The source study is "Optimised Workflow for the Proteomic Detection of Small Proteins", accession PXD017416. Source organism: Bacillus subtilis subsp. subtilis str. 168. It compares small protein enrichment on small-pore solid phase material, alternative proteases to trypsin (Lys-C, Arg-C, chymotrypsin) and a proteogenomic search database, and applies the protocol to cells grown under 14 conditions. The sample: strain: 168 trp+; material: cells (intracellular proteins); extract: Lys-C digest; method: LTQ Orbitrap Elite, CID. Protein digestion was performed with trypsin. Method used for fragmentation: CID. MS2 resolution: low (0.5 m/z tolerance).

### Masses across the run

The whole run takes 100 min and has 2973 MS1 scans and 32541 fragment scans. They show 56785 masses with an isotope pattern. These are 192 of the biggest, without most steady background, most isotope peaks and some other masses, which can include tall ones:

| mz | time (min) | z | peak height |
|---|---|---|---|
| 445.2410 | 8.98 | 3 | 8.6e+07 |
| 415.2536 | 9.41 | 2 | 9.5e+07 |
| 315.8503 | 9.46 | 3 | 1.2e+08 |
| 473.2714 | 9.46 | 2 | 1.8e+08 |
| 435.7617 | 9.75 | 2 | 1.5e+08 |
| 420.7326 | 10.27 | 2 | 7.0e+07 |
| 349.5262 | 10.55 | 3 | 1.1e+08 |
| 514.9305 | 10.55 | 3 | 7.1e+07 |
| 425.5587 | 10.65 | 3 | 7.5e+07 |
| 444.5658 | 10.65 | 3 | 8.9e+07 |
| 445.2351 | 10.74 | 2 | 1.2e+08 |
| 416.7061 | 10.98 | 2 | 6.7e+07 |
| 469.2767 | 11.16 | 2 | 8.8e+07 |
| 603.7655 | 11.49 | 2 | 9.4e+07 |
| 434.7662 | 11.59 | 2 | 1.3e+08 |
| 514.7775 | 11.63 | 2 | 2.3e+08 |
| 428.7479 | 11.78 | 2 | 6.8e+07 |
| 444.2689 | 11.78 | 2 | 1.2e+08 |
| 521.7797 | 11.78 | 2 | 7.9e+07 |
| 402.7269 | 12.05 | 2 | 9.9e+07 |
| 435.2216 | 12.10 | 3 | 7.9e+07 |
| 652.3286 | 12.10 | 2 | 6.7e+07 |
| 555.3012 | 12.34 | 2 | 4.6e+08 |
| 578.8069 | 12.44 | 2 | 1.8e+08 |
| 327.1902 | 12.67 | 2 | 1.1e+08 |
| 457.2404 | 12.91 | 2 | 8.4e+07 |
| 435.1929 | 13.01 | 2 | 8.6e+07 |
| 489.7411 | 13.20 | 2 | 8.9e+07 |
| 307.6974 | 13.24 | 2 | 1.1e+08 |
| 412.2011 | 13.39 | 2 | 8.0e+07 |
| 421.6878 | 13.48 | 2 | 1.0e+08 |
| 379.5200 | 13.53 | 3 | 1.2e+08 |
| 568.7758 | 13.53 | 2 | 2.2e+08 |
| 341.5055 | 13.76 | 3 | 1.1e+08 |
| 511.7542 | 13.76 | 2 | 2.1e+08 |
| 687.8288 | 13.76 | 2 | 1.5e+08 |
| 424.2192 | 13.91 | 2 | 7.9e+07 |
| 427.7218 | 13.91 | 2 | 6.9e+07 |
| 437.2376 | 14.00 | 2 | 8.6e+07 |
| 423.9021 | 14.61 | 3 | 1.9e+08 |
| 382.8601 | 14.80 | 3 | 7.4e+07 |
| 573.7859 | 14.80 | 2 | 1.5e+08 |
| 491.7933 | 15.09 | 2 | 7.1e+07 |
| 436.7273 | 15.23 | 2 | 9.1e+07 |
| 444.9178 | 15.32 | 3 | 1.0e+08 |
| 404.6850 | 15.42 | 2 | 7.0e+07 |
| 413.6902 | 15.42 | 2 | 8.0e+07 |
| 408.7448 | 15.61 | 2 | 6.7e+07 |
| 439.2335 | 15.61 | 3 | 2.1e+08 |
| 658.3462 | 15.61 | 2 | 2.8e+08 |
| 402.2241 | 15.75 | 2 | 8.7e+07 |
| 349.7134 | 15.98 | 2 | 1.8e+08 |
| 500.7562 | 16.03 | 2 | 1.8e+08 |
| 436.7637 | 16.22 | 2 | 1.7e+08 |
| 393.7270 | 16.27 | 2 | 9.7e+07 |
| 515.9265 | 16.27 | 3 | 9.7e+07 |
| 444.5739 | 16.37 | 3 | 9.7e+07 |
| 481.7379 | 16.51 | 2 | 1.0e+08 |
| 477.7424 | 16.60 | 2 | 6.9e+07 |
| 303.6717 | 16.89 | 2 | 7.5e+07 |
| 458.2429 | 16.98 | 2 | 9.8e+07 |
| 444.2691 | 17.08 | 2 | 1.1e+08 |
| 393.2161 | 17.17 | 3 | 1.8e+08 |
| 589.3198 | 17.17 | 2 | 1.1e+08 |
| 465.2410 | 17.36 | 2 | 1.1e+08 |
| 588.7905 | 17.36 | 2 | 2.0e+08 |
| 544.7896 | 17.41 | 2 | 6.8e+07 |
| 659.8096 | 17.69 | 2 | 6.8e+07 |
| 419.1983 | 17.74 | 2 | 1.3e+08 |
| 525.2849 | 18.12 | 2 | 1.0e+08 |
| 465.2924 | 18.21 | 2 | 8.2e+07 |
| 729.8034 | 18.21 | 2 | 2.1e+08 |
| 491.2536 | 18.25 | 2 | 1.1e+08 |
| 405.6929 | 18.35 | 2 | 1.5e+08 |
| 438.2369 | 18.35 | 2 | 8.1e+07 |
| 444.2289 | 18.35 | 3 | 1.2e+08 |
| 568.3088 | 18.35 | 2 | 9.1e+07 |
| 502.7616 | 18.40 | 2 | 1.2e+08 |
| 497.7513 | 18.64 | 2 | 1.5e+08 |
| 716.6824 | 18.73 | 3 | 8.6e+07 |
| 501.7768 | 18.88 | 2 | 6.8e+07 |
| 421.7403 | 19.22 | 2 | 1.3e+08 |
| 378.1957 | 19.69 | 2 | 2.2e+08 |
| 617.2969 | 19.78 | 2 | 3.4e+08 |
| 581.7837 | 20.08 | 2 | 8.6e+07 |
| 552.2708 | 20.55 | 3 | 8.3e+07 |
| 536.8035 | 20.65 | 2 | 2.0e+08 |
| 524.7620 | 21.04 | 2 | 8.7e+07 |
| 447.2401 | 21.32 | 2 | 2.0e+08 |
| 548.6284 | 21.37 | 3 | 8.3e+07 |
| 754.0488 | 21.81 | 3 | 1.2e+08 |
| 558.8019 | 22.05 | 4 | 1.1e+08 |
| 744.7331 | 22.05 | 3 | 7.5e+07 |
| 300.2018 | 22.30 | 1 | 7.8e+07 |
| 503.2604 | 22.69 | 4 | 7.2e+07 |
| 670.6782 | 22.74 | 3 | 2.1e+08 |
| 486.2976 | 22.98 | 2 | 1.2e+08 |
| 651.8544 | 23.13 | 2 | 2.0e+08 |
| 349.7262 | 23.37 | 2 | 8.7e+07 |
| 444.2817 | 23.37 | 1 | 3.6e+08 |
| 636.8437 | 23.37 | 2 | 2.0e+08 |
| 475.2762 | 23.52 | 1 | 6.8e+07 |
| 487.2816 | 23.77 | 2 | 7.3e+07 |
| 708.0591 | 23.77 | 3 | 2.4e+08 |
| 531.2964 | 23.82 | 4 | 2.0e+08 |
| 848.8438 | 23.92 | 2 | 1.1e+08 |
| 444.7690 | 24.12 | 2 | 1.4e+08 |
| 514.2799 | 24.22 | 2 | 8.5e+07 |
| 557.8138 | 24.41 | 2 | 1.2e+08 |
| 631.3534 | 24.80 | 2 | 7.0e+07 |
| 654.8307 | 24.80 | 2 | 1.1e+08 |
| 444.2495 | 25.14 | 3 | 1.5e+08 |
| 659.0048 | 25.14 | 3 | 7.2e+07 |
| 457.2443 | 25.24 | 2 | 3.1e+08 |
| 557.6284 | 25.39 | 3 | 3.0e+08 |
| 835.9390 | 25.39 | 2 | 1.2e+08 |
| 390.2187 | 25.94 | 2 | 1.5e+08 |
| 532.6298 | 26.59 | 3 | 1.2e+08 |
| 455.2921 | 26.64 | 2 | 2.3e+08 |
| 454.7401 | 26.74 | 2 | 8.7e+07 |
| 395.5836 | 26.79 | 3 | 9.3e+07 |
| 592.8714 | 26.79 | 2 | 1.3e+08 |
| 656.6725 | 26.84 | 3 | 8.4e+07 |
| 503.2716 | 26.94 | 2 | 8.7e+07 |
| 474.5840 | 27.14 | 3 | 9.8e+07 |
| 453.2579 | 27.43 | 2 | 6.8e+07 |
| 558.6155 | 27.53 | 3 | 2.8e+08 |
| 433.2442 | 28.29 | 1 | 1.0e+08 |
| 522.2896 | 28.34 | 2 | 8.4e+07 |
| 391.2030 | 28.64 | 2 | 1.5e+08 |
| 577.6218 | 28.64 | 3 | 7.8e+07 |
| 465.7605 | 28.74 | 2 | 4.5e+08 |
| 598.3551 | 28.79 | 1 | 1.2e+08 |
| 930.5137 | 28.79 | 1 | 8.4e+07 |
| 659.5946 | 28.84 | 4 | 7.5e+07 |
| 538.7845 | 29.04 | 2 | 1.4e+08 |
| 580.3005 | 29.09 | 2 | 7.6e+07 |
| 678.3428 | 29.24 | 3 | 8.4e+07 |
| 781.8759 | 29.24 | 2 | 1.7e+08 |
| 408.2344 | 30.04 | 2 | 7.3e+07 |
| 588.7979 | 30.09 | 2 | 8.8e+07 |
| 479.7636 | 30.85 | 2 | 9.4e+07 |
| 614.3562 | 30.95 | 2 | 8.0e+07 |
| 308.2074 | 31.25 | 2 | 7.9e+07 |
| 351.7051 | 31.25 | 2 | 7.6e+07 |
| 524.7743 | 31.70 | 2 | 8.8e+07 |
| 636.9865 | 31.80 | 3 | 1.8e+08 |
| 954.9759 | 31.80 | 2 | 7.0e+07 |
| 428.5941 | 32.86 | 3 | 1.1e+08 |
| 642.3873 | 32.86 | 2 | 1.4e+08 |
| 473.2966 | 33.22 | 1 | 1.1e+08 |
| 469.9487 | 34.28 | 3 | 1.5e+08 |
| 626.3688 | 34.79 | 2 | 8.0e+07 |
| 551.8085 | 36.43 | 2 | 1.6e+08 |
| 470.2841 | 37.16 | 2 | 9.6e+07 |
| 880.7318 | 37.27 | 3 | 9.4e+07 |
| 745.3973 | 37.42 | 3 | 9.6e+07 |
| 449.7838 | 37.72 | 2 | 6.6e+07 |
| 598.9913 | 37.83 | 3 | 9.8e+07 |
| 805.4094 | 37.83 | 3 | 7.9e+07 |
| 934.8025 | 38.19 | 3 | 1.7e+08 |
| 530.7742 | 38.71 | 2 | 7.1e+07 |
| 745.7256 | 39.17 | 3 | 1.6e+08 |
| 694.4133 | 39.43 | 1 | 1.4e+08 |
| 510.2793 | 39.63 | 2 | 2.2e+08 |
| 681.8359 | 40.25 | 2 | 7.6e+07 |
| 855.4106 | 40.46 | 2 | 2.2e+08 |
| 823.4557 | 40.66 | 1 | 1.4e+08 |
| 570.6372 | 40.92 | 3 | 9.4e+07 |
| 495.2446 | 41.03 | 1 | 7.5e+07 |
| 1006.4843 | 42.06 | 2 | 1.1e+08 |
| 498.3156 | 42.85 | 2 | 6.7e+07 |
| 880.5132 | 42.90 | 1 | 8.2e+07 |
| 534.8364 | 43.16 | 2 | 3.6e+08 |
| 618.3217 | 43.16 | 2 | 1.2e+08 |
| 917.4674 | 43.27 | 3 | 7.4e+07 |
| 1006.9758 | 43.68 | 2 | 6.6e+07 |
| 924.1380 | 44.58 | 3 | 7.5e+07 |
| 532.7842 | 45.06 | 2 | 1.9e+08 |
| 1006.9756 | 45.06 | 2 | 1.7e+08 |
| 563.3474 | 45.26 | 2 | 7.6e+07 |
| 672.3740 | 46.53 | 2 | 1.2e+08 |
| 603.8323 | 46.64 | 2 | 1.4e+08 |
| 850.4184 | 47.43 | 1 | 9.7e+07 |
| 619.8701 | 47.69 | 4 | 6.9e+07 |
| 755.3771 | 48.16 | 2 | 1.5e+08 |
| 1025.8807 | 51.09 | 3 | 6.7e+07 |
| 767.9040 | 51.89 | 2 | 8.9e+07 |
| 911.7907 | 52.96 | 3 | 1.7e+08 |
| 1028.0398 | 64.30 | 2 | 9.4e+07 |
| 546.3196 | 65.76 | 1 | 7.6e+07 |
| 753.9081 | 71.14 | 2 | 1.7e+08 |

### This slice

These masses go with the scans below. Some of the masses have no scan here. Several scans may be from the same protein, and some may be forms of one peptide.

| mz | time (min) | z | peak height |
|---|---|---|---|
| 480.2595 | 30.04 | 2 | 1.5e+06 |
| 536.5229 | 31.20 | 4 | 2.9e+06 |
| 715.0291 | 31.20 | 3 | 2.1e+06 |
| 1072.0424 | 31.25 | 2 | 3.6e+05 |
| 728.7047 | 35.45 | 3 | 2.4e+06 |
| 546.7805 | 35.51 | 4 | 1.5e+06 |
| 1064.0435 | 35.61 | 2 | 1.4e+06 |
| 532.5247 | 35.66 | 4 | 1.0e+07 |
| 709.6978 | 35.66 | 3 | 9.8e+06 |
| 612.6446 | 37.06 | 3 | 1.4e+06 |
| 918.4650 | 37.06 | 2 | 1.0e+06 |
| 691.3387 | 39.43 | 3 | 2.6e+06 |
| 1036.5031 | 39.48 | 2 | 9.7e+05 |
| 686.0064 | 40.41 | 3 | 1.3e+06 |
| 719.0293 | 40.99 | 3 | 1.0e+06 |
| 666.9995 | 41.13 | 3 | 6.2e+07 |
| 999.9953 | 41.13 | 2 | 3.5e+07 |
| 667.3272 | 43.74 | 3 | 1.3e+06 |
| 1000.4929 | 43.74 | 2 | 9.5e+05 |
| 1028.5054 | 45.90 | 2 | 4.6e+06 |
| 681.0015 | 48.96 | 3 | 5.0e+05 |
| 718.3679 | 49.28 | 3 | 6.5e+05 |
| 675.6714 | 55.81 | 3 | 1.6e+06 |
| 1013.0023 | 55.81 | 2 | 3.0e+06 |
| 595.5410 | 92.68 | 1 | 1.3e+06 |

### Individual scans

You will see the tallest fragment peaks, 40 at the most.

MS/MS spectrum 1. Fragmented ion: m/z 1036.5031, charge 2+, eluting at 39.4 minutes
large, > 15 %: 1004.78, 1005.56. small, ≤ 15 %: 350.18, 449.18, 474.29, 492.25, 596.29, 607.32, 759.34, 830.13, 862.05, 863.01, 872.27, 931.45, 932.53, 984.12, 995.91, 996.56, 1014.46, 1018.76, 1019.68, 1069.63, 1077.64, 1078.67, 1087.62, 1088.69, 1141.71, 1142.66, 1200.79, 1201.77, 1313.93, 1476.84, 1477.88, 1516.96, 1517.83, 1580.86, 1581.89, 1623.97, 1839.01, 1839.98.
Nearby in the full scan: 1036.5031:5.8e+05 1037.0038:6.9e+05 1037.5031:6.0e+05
Plausible peptides: {"[+57.0215]-YEVM[+15.9949]YIIRPNIDEESK": 0.55, "YE[+57.0215]VM[+15.9949]YIIRPNIDEESK": 0.15}
Same sequence; the site is what is uncertain.
From: Small ribosomal subunit protein bS6 (rpsF, P21468), if the peptide is right
Identified fragments (top candidate):
350.18	b2
449.18	b3
492.25	y4
596.29	b4
607.32	y5
759.34	b5
862.05	y14²⁺
872.27	b6
931.45	y8
932.53	y8 13C
1069.63	y9-H2O
1087.62	y9
1088.69	y9 13C
1141.71	b8
1142.66	b8 13C
1200.79	y10
1201.77	y10 13C
1313.93	y11
1476.84	y12
1477.88	y12 13C
1580.86	b12
1839.01	b14
1839.98	b14 13C

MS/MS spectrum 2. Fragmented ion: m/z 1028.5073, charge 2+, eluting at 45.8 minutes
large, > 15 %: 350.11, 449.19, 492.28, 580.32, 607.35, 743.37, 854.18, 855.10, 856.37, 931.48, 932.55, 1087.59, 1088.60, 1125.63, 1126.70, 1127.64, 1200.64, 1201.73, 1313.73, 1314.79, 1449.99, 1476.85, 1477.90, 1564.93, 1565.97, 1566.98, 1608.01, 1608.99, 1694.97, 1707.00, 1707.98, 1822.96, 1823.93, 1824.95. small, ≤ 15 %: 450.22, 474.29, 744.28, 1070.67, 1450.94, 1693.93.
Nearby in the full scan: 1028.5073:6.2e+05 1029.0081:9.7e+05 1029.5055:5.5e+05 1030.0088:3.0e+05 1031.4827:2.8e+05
Plausible peptides: {"[+57.0215]-YEVMYIIRPNIDEESK": 0.65, "YE[+57.0215]VMYIIRPNIDEESK": 0.05}
Same sequence; the site is what is uncertain.
From: Small ribosomal subunit protein bS6 (rpsF, P21468), if the peptide is right
Identified fragments (top candidate):
350.11	b2
449.19	b3
450.22	b3 13C
474.29	y4-H2O
492.28	y4
580.32	b4
607.35	y5
743.37	b5
744.28	b5 13C
854.18	y14²⁺
856.37	b6
931.48	y8
932.55	y8 13C
1087.59	y9
1088.60	y9 13C
1125.63	b8
1126.70	b8 13C
1200.64	y10
1201.73	y10 13C
1313.73	y11
1314.79	y11 13C
1449.99	b11
1450.94	b11 13C
1476.85	y12
1477.90	y12 13C
1564.93	b12
1565.97	b12 13C
1608.01	y13
1608.99	y13 13C
1693.93	b13
1694.97	b13 13C
1707.00	y14
1707.98	y14 13C
1822.96	b14
1823.93	b14 13C

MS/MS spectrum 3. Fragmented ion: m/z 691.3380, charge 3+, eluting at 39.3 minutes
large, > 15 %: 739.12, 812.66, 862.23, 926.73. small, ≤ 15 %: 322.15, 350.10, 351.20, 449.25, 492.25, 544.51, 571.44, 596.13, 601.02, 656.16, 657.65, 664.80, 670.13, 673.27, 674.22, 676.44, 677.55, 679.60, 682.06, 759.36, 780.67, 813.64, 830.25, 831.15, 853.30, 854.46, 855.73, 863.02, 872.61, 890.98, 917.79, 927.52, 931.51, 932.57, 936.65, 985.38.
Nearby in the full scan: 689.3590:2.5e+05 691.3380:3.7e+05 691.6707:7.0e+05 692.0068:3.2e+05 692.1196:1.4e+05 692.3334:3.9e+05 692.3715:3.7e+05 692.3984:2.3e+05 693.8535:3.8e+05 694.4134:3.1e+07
Plausible peptides: {"[+57.0215]-YEVM[+15.9949]YIIRPNIDEESK": 0.70, "YE[+57.0215]VM[+15.9949]YIIRPNIDEESK": 0.15}
Same sequence; the site is what is uncertain.
From: Small ribosomal subunit protein bS6 (rpsF, P21468)
Identified fragments (top candidate):
322.15	a2
350.10	b2
351.20	b2 13C
449.25	b3
492.25	y4
544.51	y9²⁺
571.44	b8²⁺
596.13	b4
601.02	y10²⁺
657.65	y11²⁺
739.12	y12²⁺
759.36	b5
812.66	y13²⁺
862.23	y14²⁺
926.73	y15²⁺
931.51	y8
932.57	y8 13C
985.38	b7

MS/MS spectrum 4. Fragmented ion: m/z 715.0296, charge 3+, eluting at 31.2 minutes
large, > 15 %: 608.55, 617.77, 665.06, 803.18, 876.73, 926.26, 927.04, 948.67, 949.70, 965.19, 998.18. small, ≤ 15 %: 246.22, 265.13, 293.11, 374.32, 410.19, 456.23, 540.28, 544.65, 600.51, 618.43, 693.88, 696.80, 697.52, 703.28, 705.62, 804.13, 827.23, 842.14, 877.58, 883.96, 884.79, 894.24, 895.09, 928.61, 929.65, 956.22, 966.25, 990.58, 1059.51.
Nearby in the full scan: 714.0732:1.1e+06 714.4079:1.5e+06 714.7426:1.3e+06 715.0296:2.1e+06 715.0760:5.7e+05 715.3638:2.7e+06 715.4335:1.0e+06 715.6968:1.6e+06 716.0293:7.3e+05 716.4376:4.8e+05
Plausible peptides: {"YEVM[+15.9949]YIIRPNIDEESKK": 0.99}
From: Small ribosomal subunit protein bS6 (rpsF, P21468)
Identified fragments:
246.22	y4²⁺
265.13	a2
293.11	b2
374.32	b3-H2O
608.55	y10²⁺
617.77	y15³⁺
665.06	y11²⁺
803.18	y13²⁺
827.23	b13²⁺
876.73	y14²⁺
926.26	y15²⁺
928.61	b7
1059.51	y9

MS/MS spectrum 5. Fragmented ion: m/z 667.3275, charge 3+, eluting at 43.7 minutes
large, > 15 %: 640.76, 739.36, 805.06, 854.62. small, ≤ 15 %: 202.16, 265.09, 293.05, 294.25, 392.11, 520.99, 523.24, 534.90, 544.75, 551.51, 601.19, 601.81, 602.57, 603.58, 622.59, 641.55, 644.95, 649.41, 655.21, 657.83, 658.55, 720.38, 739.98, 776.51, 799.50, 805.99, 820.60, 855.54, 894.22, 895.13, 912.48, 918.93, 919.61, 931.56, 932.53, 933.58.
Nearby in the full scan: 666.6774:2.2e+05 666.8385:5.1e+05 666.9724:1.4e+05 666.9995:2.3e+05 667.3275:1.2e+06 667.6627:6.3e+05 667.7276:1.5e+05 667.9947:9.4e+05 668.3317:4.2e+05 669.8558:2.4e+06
Relative to scan 4, the neutral mass is about 143.11 Da lighter. Recurring here: that scan's b2. Shifted by that mass, divided by the ion's charge: scan 4's y14²⁺ to 805.06 (y13²⁺ here), y15²⁺ to 854.62 (y14²⁺ here).
Plausible peptides: {"YEVMYIIRPN[+0.9840]IDEESK": 0.98}
From: Small ribosomal subunit protein bS6 (rpsF, P21468)
Identified fragments:
265.09	a2
293.05	b2
392.11	b3
534.90	b8²⁺
544.75	y9²⁺
601.19	y10²⁺
640.76	b10²⁺
657.83	y11²⁺
739.36	y12²⁺
805.06	y13²⁺
854.62	y14²⁺
932.53	y8
933.58	y8 13C

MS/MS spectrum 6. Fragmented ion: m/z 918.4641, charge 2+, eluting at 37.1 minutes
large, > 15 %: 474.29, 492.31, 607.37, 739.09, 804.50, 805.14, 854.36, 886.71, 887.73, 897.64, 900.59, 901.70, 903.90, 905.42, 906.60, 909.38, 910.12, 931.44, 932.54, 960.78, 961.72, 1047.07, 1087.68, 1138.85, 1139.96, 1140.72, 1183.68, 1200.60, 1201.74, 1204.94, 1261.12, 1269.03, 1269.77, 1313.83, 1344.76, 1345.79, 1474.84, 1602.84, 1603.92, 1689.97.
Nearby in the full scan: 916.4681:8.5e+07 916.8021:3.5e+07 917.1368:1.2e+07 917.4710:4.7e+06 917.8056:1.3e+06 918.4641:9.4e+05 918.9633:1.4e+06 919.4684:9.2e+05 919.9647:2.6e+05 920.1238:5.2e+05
Plausible peptides: {"EVMYIIRPNIDEESK": 0.99}
From: Small ribosomal subunit protein bS6 (rpsF, P21468)
Identified fragments:
474.29	y4-H2O
492.31	y4
607.37	y5
739.09	y12²⁺
804.50	y13²⁺
854.36	y14²⁺
887.73	b7-H2O
905.42	b7
906.60	b7 13C
909.38	parent-H2O²⁺
931.44	y8
932.54	y8 13C
1087.68	y9
1183.68	y10-NH3
1200.60	y10
1201.74	y10 13C
1313.83	y11
1344.76	b11
1345.79	b11 13C
1602.84	b13
1603.92	b13 13C
1689.97	b14 or y14-NH3

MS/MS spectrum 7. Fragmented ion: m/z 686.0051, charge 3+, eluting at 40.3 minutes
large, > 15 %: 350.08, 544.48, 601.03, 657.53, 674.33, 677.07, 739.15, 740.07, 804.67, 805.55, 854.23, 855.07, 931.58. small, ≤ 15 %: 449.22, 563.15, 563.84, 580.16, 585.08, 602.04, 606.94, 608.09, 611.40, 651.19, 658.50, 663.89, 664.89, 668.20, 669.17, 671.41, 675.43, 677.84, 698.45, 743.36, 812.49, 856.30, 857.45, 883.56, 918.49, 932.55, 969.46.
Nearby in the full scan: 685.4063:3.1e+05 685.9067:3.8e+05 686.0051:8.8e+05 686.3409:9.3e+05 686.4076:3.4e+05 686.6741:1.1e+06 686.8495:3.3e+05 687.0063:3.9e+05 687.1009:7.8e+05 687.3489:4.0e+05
Against scan 5, this peptide measures about 56.03 Da heavier. The peaks in common include scan 5's y9²⁺, y10²⁺, y11²⁺, y12²⁺, y13²⁺ and y14²⁺.
Plausible peptides: {"[+57.0215]-YEVMYIIRPNIDEESK": 0.80, "YE[+57.0215]VMYIIRPNIDEESK": 0.05}
Same sequence; the site is what is uncertain.
From: Small ribosomal subunit protein bS6 (rpsF, P21468)
Identified fragments (top candidate):
350.08	b2
449.22	b3
544.48	y9²⁺
580.16	b4
601.03	y10²⁺
657.53	y11²⁺
739.15	y12²⁺
743.36	b5
804.67	y13²⁺
854.23	y14²⁺
918.49	y15²⁺
931.58	y8
932.55	y8 13C
969.46	b7

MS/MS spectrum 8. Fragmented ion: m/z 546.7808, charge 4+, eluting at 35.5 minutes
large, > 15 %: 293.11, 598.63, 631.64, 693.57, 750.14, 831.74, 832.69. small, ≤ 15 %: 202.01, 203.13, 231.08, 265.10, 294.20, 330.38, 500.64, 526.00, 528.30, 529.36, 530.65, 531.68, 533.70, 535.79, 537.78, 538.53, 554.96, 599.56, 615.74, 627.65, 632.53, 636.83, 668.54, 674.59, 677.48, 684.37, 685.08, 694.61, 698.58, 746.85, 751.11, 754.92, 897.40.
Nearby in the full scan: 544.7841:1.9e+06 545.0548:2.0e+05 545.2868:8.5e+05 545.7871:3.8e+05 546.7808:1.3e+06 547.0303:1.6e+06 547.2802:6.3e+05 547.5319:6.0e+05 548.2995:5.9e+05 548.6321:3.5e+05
Plausible peptides: {"YEVMYIIRPNIDEE[+57.0215]SKK": 0.35, "YEVMYIIRPNIDE[+57.0215]ESKK": 0.30, "YEVMYIIRPNIDEESK[+57.0215]K": 0.05, "YEVMYIIRPNID[+57.0215]EESKK": 0.05}
Same sequence; the site is what is uncertain.
From: Small ribosomal subunit protein bS6 (rpsF, P21468), if the peptide is right
Identified fragments (top candidate):
265.10	a2
293.11	b2
598.63	y14³⁺
631.64	y15³⁺ or b10-H2O²⁺
636.83	y10²⁺
677.48	y5
693.57	y11²⁺
750.14	y12²⁺
831.74	y13²⁺

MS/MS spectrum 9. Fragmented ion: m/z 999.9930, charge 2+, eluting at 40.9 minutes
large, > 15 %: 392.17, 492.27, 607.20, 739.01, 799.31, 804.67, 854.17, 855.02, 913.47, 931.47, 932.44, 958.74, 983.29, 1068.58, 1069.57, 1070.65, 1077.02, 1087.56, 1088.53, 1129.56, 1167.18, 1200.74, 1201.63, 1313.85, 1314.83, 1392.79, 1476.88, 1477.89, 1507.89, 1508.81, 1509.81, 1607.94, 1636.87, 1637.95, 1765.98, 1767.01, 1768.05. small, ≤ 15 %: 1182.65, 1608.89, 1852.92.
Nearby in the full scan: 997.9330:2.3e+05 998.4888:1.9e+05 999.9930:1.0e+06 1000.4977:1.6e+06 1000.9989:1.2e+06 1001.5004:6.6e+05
Compared with scan 5, this peptide measures about 0.99 Da lighter. Recurring here: that scan's b3, y12²⁺, y13²⁺ and y14²⁺.
Plausible peptides: {"YEVMYIIRPNIDEESK": 0.99}
From: Small ribosomal subunit protein bS6 (rpsF, P21468)
Identified fragments:
392.17	b3
492.27	y4
607.20	y5
739.01	y12²⁺
799.31	b6
804.67	y13²⁺
854.17	y14²⁺
913.47	y8-H2O
931.47	y8
932.44	y8 13C
1068.58	b8
1069.57	b8 13C
1087.56	y9
1088.53	y9 13C
1182.65	y10-H2O
1200.74	y10
1201.63	y10 13C
1313.85	y11
1314.83	y11 13C
1392.79	b11
1476.88	y12
1477.89	y12 13C
1507.89	b12
1508.81	b12 13C
1607.94	y13
1608.89	y13 13C
1636.87	b13
1637.95	b13 13C
1765.98	b14
1767.01	b14 13C
1852.92	b15

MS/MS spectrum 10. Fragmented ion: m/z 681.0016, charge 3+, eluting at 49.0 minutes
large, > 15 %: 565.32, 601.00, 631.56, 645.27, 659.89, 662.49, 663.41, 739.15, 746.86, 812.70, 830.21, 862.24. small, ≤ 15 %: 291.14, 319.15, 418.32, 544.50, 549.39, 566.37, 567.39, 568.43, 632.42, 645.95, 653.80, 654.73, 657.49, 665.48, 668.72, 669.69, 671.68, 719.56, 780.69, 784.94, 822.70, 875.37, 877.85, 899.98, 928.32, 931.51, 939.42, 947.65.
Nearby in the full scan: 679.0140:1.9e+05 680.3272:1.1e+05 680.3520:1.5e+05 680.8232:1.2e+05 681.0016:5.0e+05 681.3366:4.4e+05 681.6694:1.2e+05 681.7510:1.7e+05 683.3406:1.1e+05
Against scan 5, this peptide measures about 41.02 Da heavier. Shared peaks include that scan's y9²⁺, y10²⁺, y11²⁺ and y12²⁺.
Plausible peptides: {"[+26.0157]-YEVM[+15.9949]YIIRPNIDEESK": 0.75}
From: Small ribosomal subunit protein bS6 (rpsF, P21468), if the peptide is right
Identified fragments:
291.14	a2
319.15	b2
418.32	b3
544.50	y9²⁺
565.32	b4
566.37	b4 13C
601.00	y10²⁺
657.49	y11²⁺
739.15	y12²⁺
812.70	y13²⁺
862.24	y14²⁺
931.51	y8

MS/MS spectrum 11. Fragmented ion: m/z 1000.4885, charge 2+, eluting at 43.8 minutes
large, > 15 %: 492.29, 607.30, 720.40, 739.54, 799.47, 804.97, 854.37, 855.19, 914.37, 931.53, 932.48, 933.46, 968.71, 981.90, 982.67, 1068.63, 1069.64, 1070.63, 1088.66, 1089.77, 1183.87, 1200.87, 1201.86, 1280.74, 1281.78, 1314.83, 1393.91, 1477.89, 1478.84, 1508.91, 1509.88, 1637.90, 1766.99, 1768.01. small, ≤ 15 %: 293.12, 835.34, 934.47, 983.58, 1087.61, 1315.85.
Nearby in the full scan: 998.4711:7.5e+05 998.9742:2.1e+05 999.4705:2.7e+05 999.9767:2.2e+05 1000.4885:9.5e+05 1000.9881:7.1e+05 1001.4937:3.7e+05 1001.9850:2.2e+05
Same neutral mass as scan 5, in a different charge state and at about the same time. Recurring here: that scan's b2, y8, y12²⁺, y13²⁺ and y14²⁺.
Plausible peptides: {"YEVMYIIRPN[+0.9840]IDEESK": 0.99}
From: Small ribosomal subunit protein bS6 (rpsF, P21468)
Identified fragments:
293.12	b2
492.29	y4
607.30	y5
720.40	y6
739.54	y12²⁺
799.47	b6
804.97	y13²⁺
835.34	y7
854.37	y14²⁺
932.48	y8
933.46	y8 13C
1068.63	b8
1069.64	b8 13C
1088.66	y9
1089.77	y9 13C
1201.86	y10
1280.74	b10
1281.78	b10 13C
1314.83	y11
1315.85	y11 13C
1393.91	b11
1477.89	y12
1478.84	y12 13C
1508.91	b12
1509.88	b12 13C
1637.90	b13
1766.99	b14
1768.01	b14 13C

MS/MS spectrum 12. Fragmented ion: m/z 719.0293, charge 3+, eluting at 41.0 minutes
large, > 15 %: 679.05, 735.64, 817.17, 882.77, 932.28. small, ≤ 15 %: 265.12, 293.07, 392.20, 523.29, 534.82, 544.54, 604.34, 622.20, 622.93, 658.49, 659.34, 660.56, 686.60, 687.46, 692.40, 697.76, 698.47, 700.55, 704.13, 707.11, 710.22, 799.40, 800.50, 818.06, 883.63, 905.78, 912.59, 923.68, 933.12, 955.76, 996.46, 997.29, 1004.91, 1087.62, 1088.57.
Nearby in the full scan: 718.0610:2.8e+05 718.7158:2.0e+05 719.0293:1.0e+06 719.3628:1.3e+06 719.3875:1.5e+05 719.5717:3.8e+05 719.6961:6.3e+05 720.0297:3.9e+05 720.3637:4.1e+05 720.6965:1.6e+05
Plausible peptides: {"YEVMYIIRPNIDEES[+27.9949]KK": 0.45, "YEVMYIIRPNIDEESK[+27.9949]K": 0.40}
Same sequence; the site is what is uncertain.
From: Small ribosomal subunit protein bS6 (rpsF, P21468)
Identified fragments (top candidate):
265.12	a2
293.07	b2
392.20	b3
523.29	b4
534.82	b8²⁺
544.54	y9²⁺
679.05	y11²⁺
735.64	y12²⁺
799.40	b6
817.17	y13²⁺
882.77	y14²⁺
912.59	b7
932.28	y15²⁺
1087.62	y9
1088.57	y9 13C

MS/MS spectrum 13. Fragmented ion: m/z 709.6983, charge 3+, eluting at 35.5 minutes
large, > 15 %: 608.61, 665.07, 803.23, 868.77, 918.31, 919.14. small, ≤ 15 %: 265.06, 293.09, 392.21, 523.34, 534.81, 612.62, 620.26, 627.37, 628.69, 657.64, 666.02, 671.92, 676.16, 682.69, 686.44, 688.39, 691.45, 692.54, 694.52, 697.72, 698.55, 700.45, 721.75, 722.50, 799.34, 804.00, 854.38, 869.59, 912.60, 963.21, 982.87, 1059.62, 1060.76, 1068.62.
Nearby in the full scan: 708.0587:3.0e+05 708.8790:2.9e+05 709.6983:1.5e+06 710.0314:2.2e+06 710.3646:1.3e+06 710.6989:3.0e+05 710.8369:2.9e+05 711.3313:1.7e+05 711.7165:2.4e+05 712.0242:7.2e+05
Compared with scan 4, the neutral mass is about 15.99 Da lighter. Recurring here: that scan's b2, y9, y10²⁺, y11²⁺ and y13²⁺. Moved by the same mass, divided by the ion's charge: that scan's b7 to 912.60, y14²⁺ to 868.77, y15²⁺ to 918.31.
Plausible peptides: {"YEVMYIIRPNIDEESKK": 0.99}
From: Small ribosomal subunit protein bS6 (rpsF, P21468)
Identified fragments:
265.06	a2
293.09	b2
392.21	b3
523.34	b4
534.81	b8²⁺
608.61	y10²⁺
620.26	y5
665.07	y11²⁺
686.44	b5
721.75	y12²⁺
799.34	b6
803.23	y13²⁺
868.77	y14²⁺
912.60	b7
918.31	y15²⁺
1059.62	y9
1060.76	y9 13C
1068.62	b8

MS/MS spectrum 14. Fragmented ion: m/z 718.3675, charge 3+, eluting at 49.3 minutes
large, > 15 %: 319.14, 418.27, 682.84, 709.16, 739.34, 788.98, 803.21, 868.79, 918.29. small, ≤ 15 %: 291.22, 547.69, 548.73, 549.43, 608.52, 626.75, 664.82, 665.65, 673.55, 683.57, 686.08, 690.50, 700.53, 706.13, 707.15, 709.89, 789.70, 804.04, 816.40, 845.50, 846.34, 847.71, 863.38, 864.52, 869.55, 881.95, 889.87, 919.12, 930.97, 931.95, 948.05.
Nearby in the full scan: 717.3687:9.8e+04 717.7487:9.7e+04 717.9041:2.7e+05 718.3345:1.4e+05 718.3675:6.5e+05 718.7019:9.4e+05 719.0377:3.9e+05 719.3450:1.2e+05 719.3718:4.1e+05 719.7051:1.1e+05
Plausible peptides: {"[+26.0157]-YEVMYIIRPNIDEESKK": 0.35}
From: Small ribosomal subunit protein bS6 (rpsF, P21468), if the peptide is right
Identified fragments:
291.22	a2
319.14	b2
418.27	b3
547.69	b8²⁺
549.43	b4
608.52	y10²⁺
664.82	y11²⁺
709.89	b11²⁺
803.21	y13²⁺
868.79	y14²⁺
918.29	y15²⁺
930.97	b15-H2O²⁺

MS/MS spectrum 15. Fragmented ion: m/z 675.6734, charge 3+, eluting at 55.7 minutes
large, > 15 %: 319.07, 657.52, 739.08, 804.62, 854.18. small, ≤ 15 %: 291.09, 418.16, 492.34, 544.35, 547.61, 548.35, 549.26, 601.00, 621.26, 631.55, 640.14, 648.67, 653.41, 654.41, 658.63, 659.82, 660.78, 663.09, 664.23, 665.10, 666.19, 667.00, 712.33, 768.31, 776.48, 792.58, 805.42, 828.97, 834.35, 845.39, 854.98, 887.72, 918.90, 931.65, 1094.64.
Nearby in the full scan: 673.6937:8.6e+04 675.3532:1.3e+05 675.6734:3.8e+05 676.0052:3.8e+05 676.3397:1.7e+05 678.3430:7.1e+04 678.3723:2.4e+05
Compared with scan 9, the neutral mass is about 26.03 Da heavier. Recurring here: scan 9's y4, y12²⁺, y13²⁺ and y14²⁺. Moved by the same mass: that scan's b3 to 418.16, b8 to 1094.64.
Plausible peptides: {"[+26.0157]-YEVMYIIRPNIDEESK": 0.85}
From: Small ribosomal subunit protein bS6 (rpsF, P21468)
Identified fragments:
291.09	a2
319.07	b2
418.16	b3
492.34	y4
544.35	y9²⁺
549.26	b4
601.00	y10²⁺
657.52	y11²⁺
712.33	b5
739.08	y12²⁺
804.62	y13²⁺
854.18	y14²⁺
931.65	y8 or b15-NH3²⁺
1094.64	b8

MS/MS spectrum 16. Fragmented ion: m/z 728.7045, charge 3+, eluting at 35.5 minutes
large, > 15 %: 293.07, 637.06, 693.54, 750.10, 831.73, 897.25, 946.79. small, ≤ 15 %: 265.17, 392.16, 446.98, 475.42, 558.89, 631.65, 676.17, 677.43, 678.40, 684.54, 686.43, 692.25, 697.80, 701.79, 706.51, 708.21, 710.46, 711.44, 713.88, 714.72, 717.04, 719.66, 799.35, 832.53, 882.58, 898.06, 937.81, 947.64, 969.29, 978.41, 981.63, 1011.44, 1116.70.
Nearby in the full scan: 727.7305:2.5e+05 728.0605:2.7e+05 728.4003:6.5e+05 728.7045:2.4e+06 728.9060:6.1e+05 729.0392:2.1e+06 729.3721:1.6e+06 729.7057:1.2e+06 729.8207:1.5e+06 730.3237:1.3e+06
Plausible peptides: {"YEVMYIIRPNIDE[+57.0215]ESKK": 0.30, "YEVMYIIRPNIDEE[+57.0215]SKK": 0.30, "YEVMYIIRPNIDEESK[+57.0215]K": 0.05}
Same sequence; the site is what is uncertain.
From: Small ribosomal subunit protein bS6 (rpsF, P21468), if the peptide is right
Identified fragments (top candidate):
265.17	a2
293.07	b2
392.16	b3
558.89	y9²⁺
637.06	y10²⁺
677.43	y5
686.43	b5
693.54	y11²⁺
750.10	y12²⁺
799.35	b6
831.73	y13²⁺
897.25	y14²⁺
946.79	y15²⁺
1116.70	y9

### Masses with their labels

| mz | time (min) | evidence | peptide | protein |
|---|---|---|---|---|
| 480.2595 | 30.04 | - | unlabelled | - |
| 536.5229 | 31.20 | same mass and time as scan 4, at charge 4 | YEVM[+15.9949]YIIRPNIDEESKK | rpsF |
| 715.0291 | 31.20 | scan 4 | YEVM[+15.9949]YIIRPNIDEESKK | rpsF |
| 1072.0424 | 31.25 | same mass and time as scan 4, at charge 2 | YEVM[+15.9949]YIIRPNIDEESKK | rpsF |
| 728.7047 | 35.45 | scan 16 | YEVMYIIRPNIDE[+57.0215]ESKK (only a guess) | rpsF, if the peptide is right |
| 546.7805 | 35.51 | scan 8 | YEVMYIIRPNIDEE[+57.0215]SKK (only a guess) | rpsF, if the peptide is right |
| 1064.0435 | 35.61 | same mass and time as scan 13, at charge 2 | YEVMYIIRPNIDEESKK | rpsF |
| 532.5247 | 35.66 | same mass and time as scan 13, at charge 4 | YEVMYIIRPNIDEESKK | rpsF |
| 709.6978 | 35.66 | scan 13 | YEVMYIIRPNIDEESKK | rpsF |
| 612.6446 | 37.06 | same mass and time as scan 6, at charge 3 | EVMYIIRPNIDEESK | rpsF |
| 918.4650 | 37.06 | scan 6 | EVMYIIRPNIDEESK | rpsF |
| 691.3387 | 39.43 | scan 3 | [+57.0215]-YEVM[+15.9949]YIIRPNIDEESK (site uncertain) | rpsF |
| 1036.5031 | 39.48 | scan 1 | [+57.0215]-YEVM[+15.9949]YIIRPNIDEESK (uncertain) | rpsF, if the peptide is right |
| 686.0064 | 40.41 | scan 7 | [+57.0215]-YEVMYIIRPNIDEESK (site uncertain) | rpsF |
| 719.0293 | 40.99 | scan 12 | YEVMYIIRPNIDEES[+27.9949]KK (site uncertain) | rpsF |
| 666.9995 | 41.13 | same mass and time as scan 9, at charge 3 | YEVMYIIRPNIDEESK | rpsF |
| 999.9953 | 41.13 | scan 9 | YEVMYIIRPNIDEESK | rpsF |
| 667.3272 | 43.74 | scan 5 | YEVMYIIRPN[+0.9840]IDEESK | rpsF |
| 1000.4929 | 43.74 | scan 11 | YEVMYIIRPN[+0.9840]IDEESK | rpsF |
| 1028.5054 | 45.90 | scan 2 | [+57.0215]-YEVMYIIRPNIDEESK (uncertain) | rpsF, if the peptide is right |
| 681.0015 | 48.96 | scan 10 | [+26.0157]-YEVM[+15.9949]YIIRPNIDEESK (uncertain) | rpsF, if the peptide is right |
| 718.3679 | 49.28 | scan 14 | [+26.0157]-YEVMYIIRPNIDEESKK (only a guess) | rpsF, if the peptide is right |
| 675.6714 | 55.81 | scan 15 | [+26.0157]-YEVMYIIRPNIDEESK | rpsF |
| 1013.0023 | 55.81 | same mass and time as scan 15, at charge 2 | [+26.0157]-YEVMYIIRPNIDEESK | rpsF |
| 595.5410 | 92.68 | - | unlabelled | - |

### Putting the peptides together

- Scans 3, 4, 5, 6, 7, 9, 11, 12, 13 and 15: 3 peptides of Small ribosomal subunit protein bS6 (rpsF, P21468). These scans cover residues 4-20 of its 95 residues. Scans 1, 2, 8, 10, 14 and 16 may belong here too.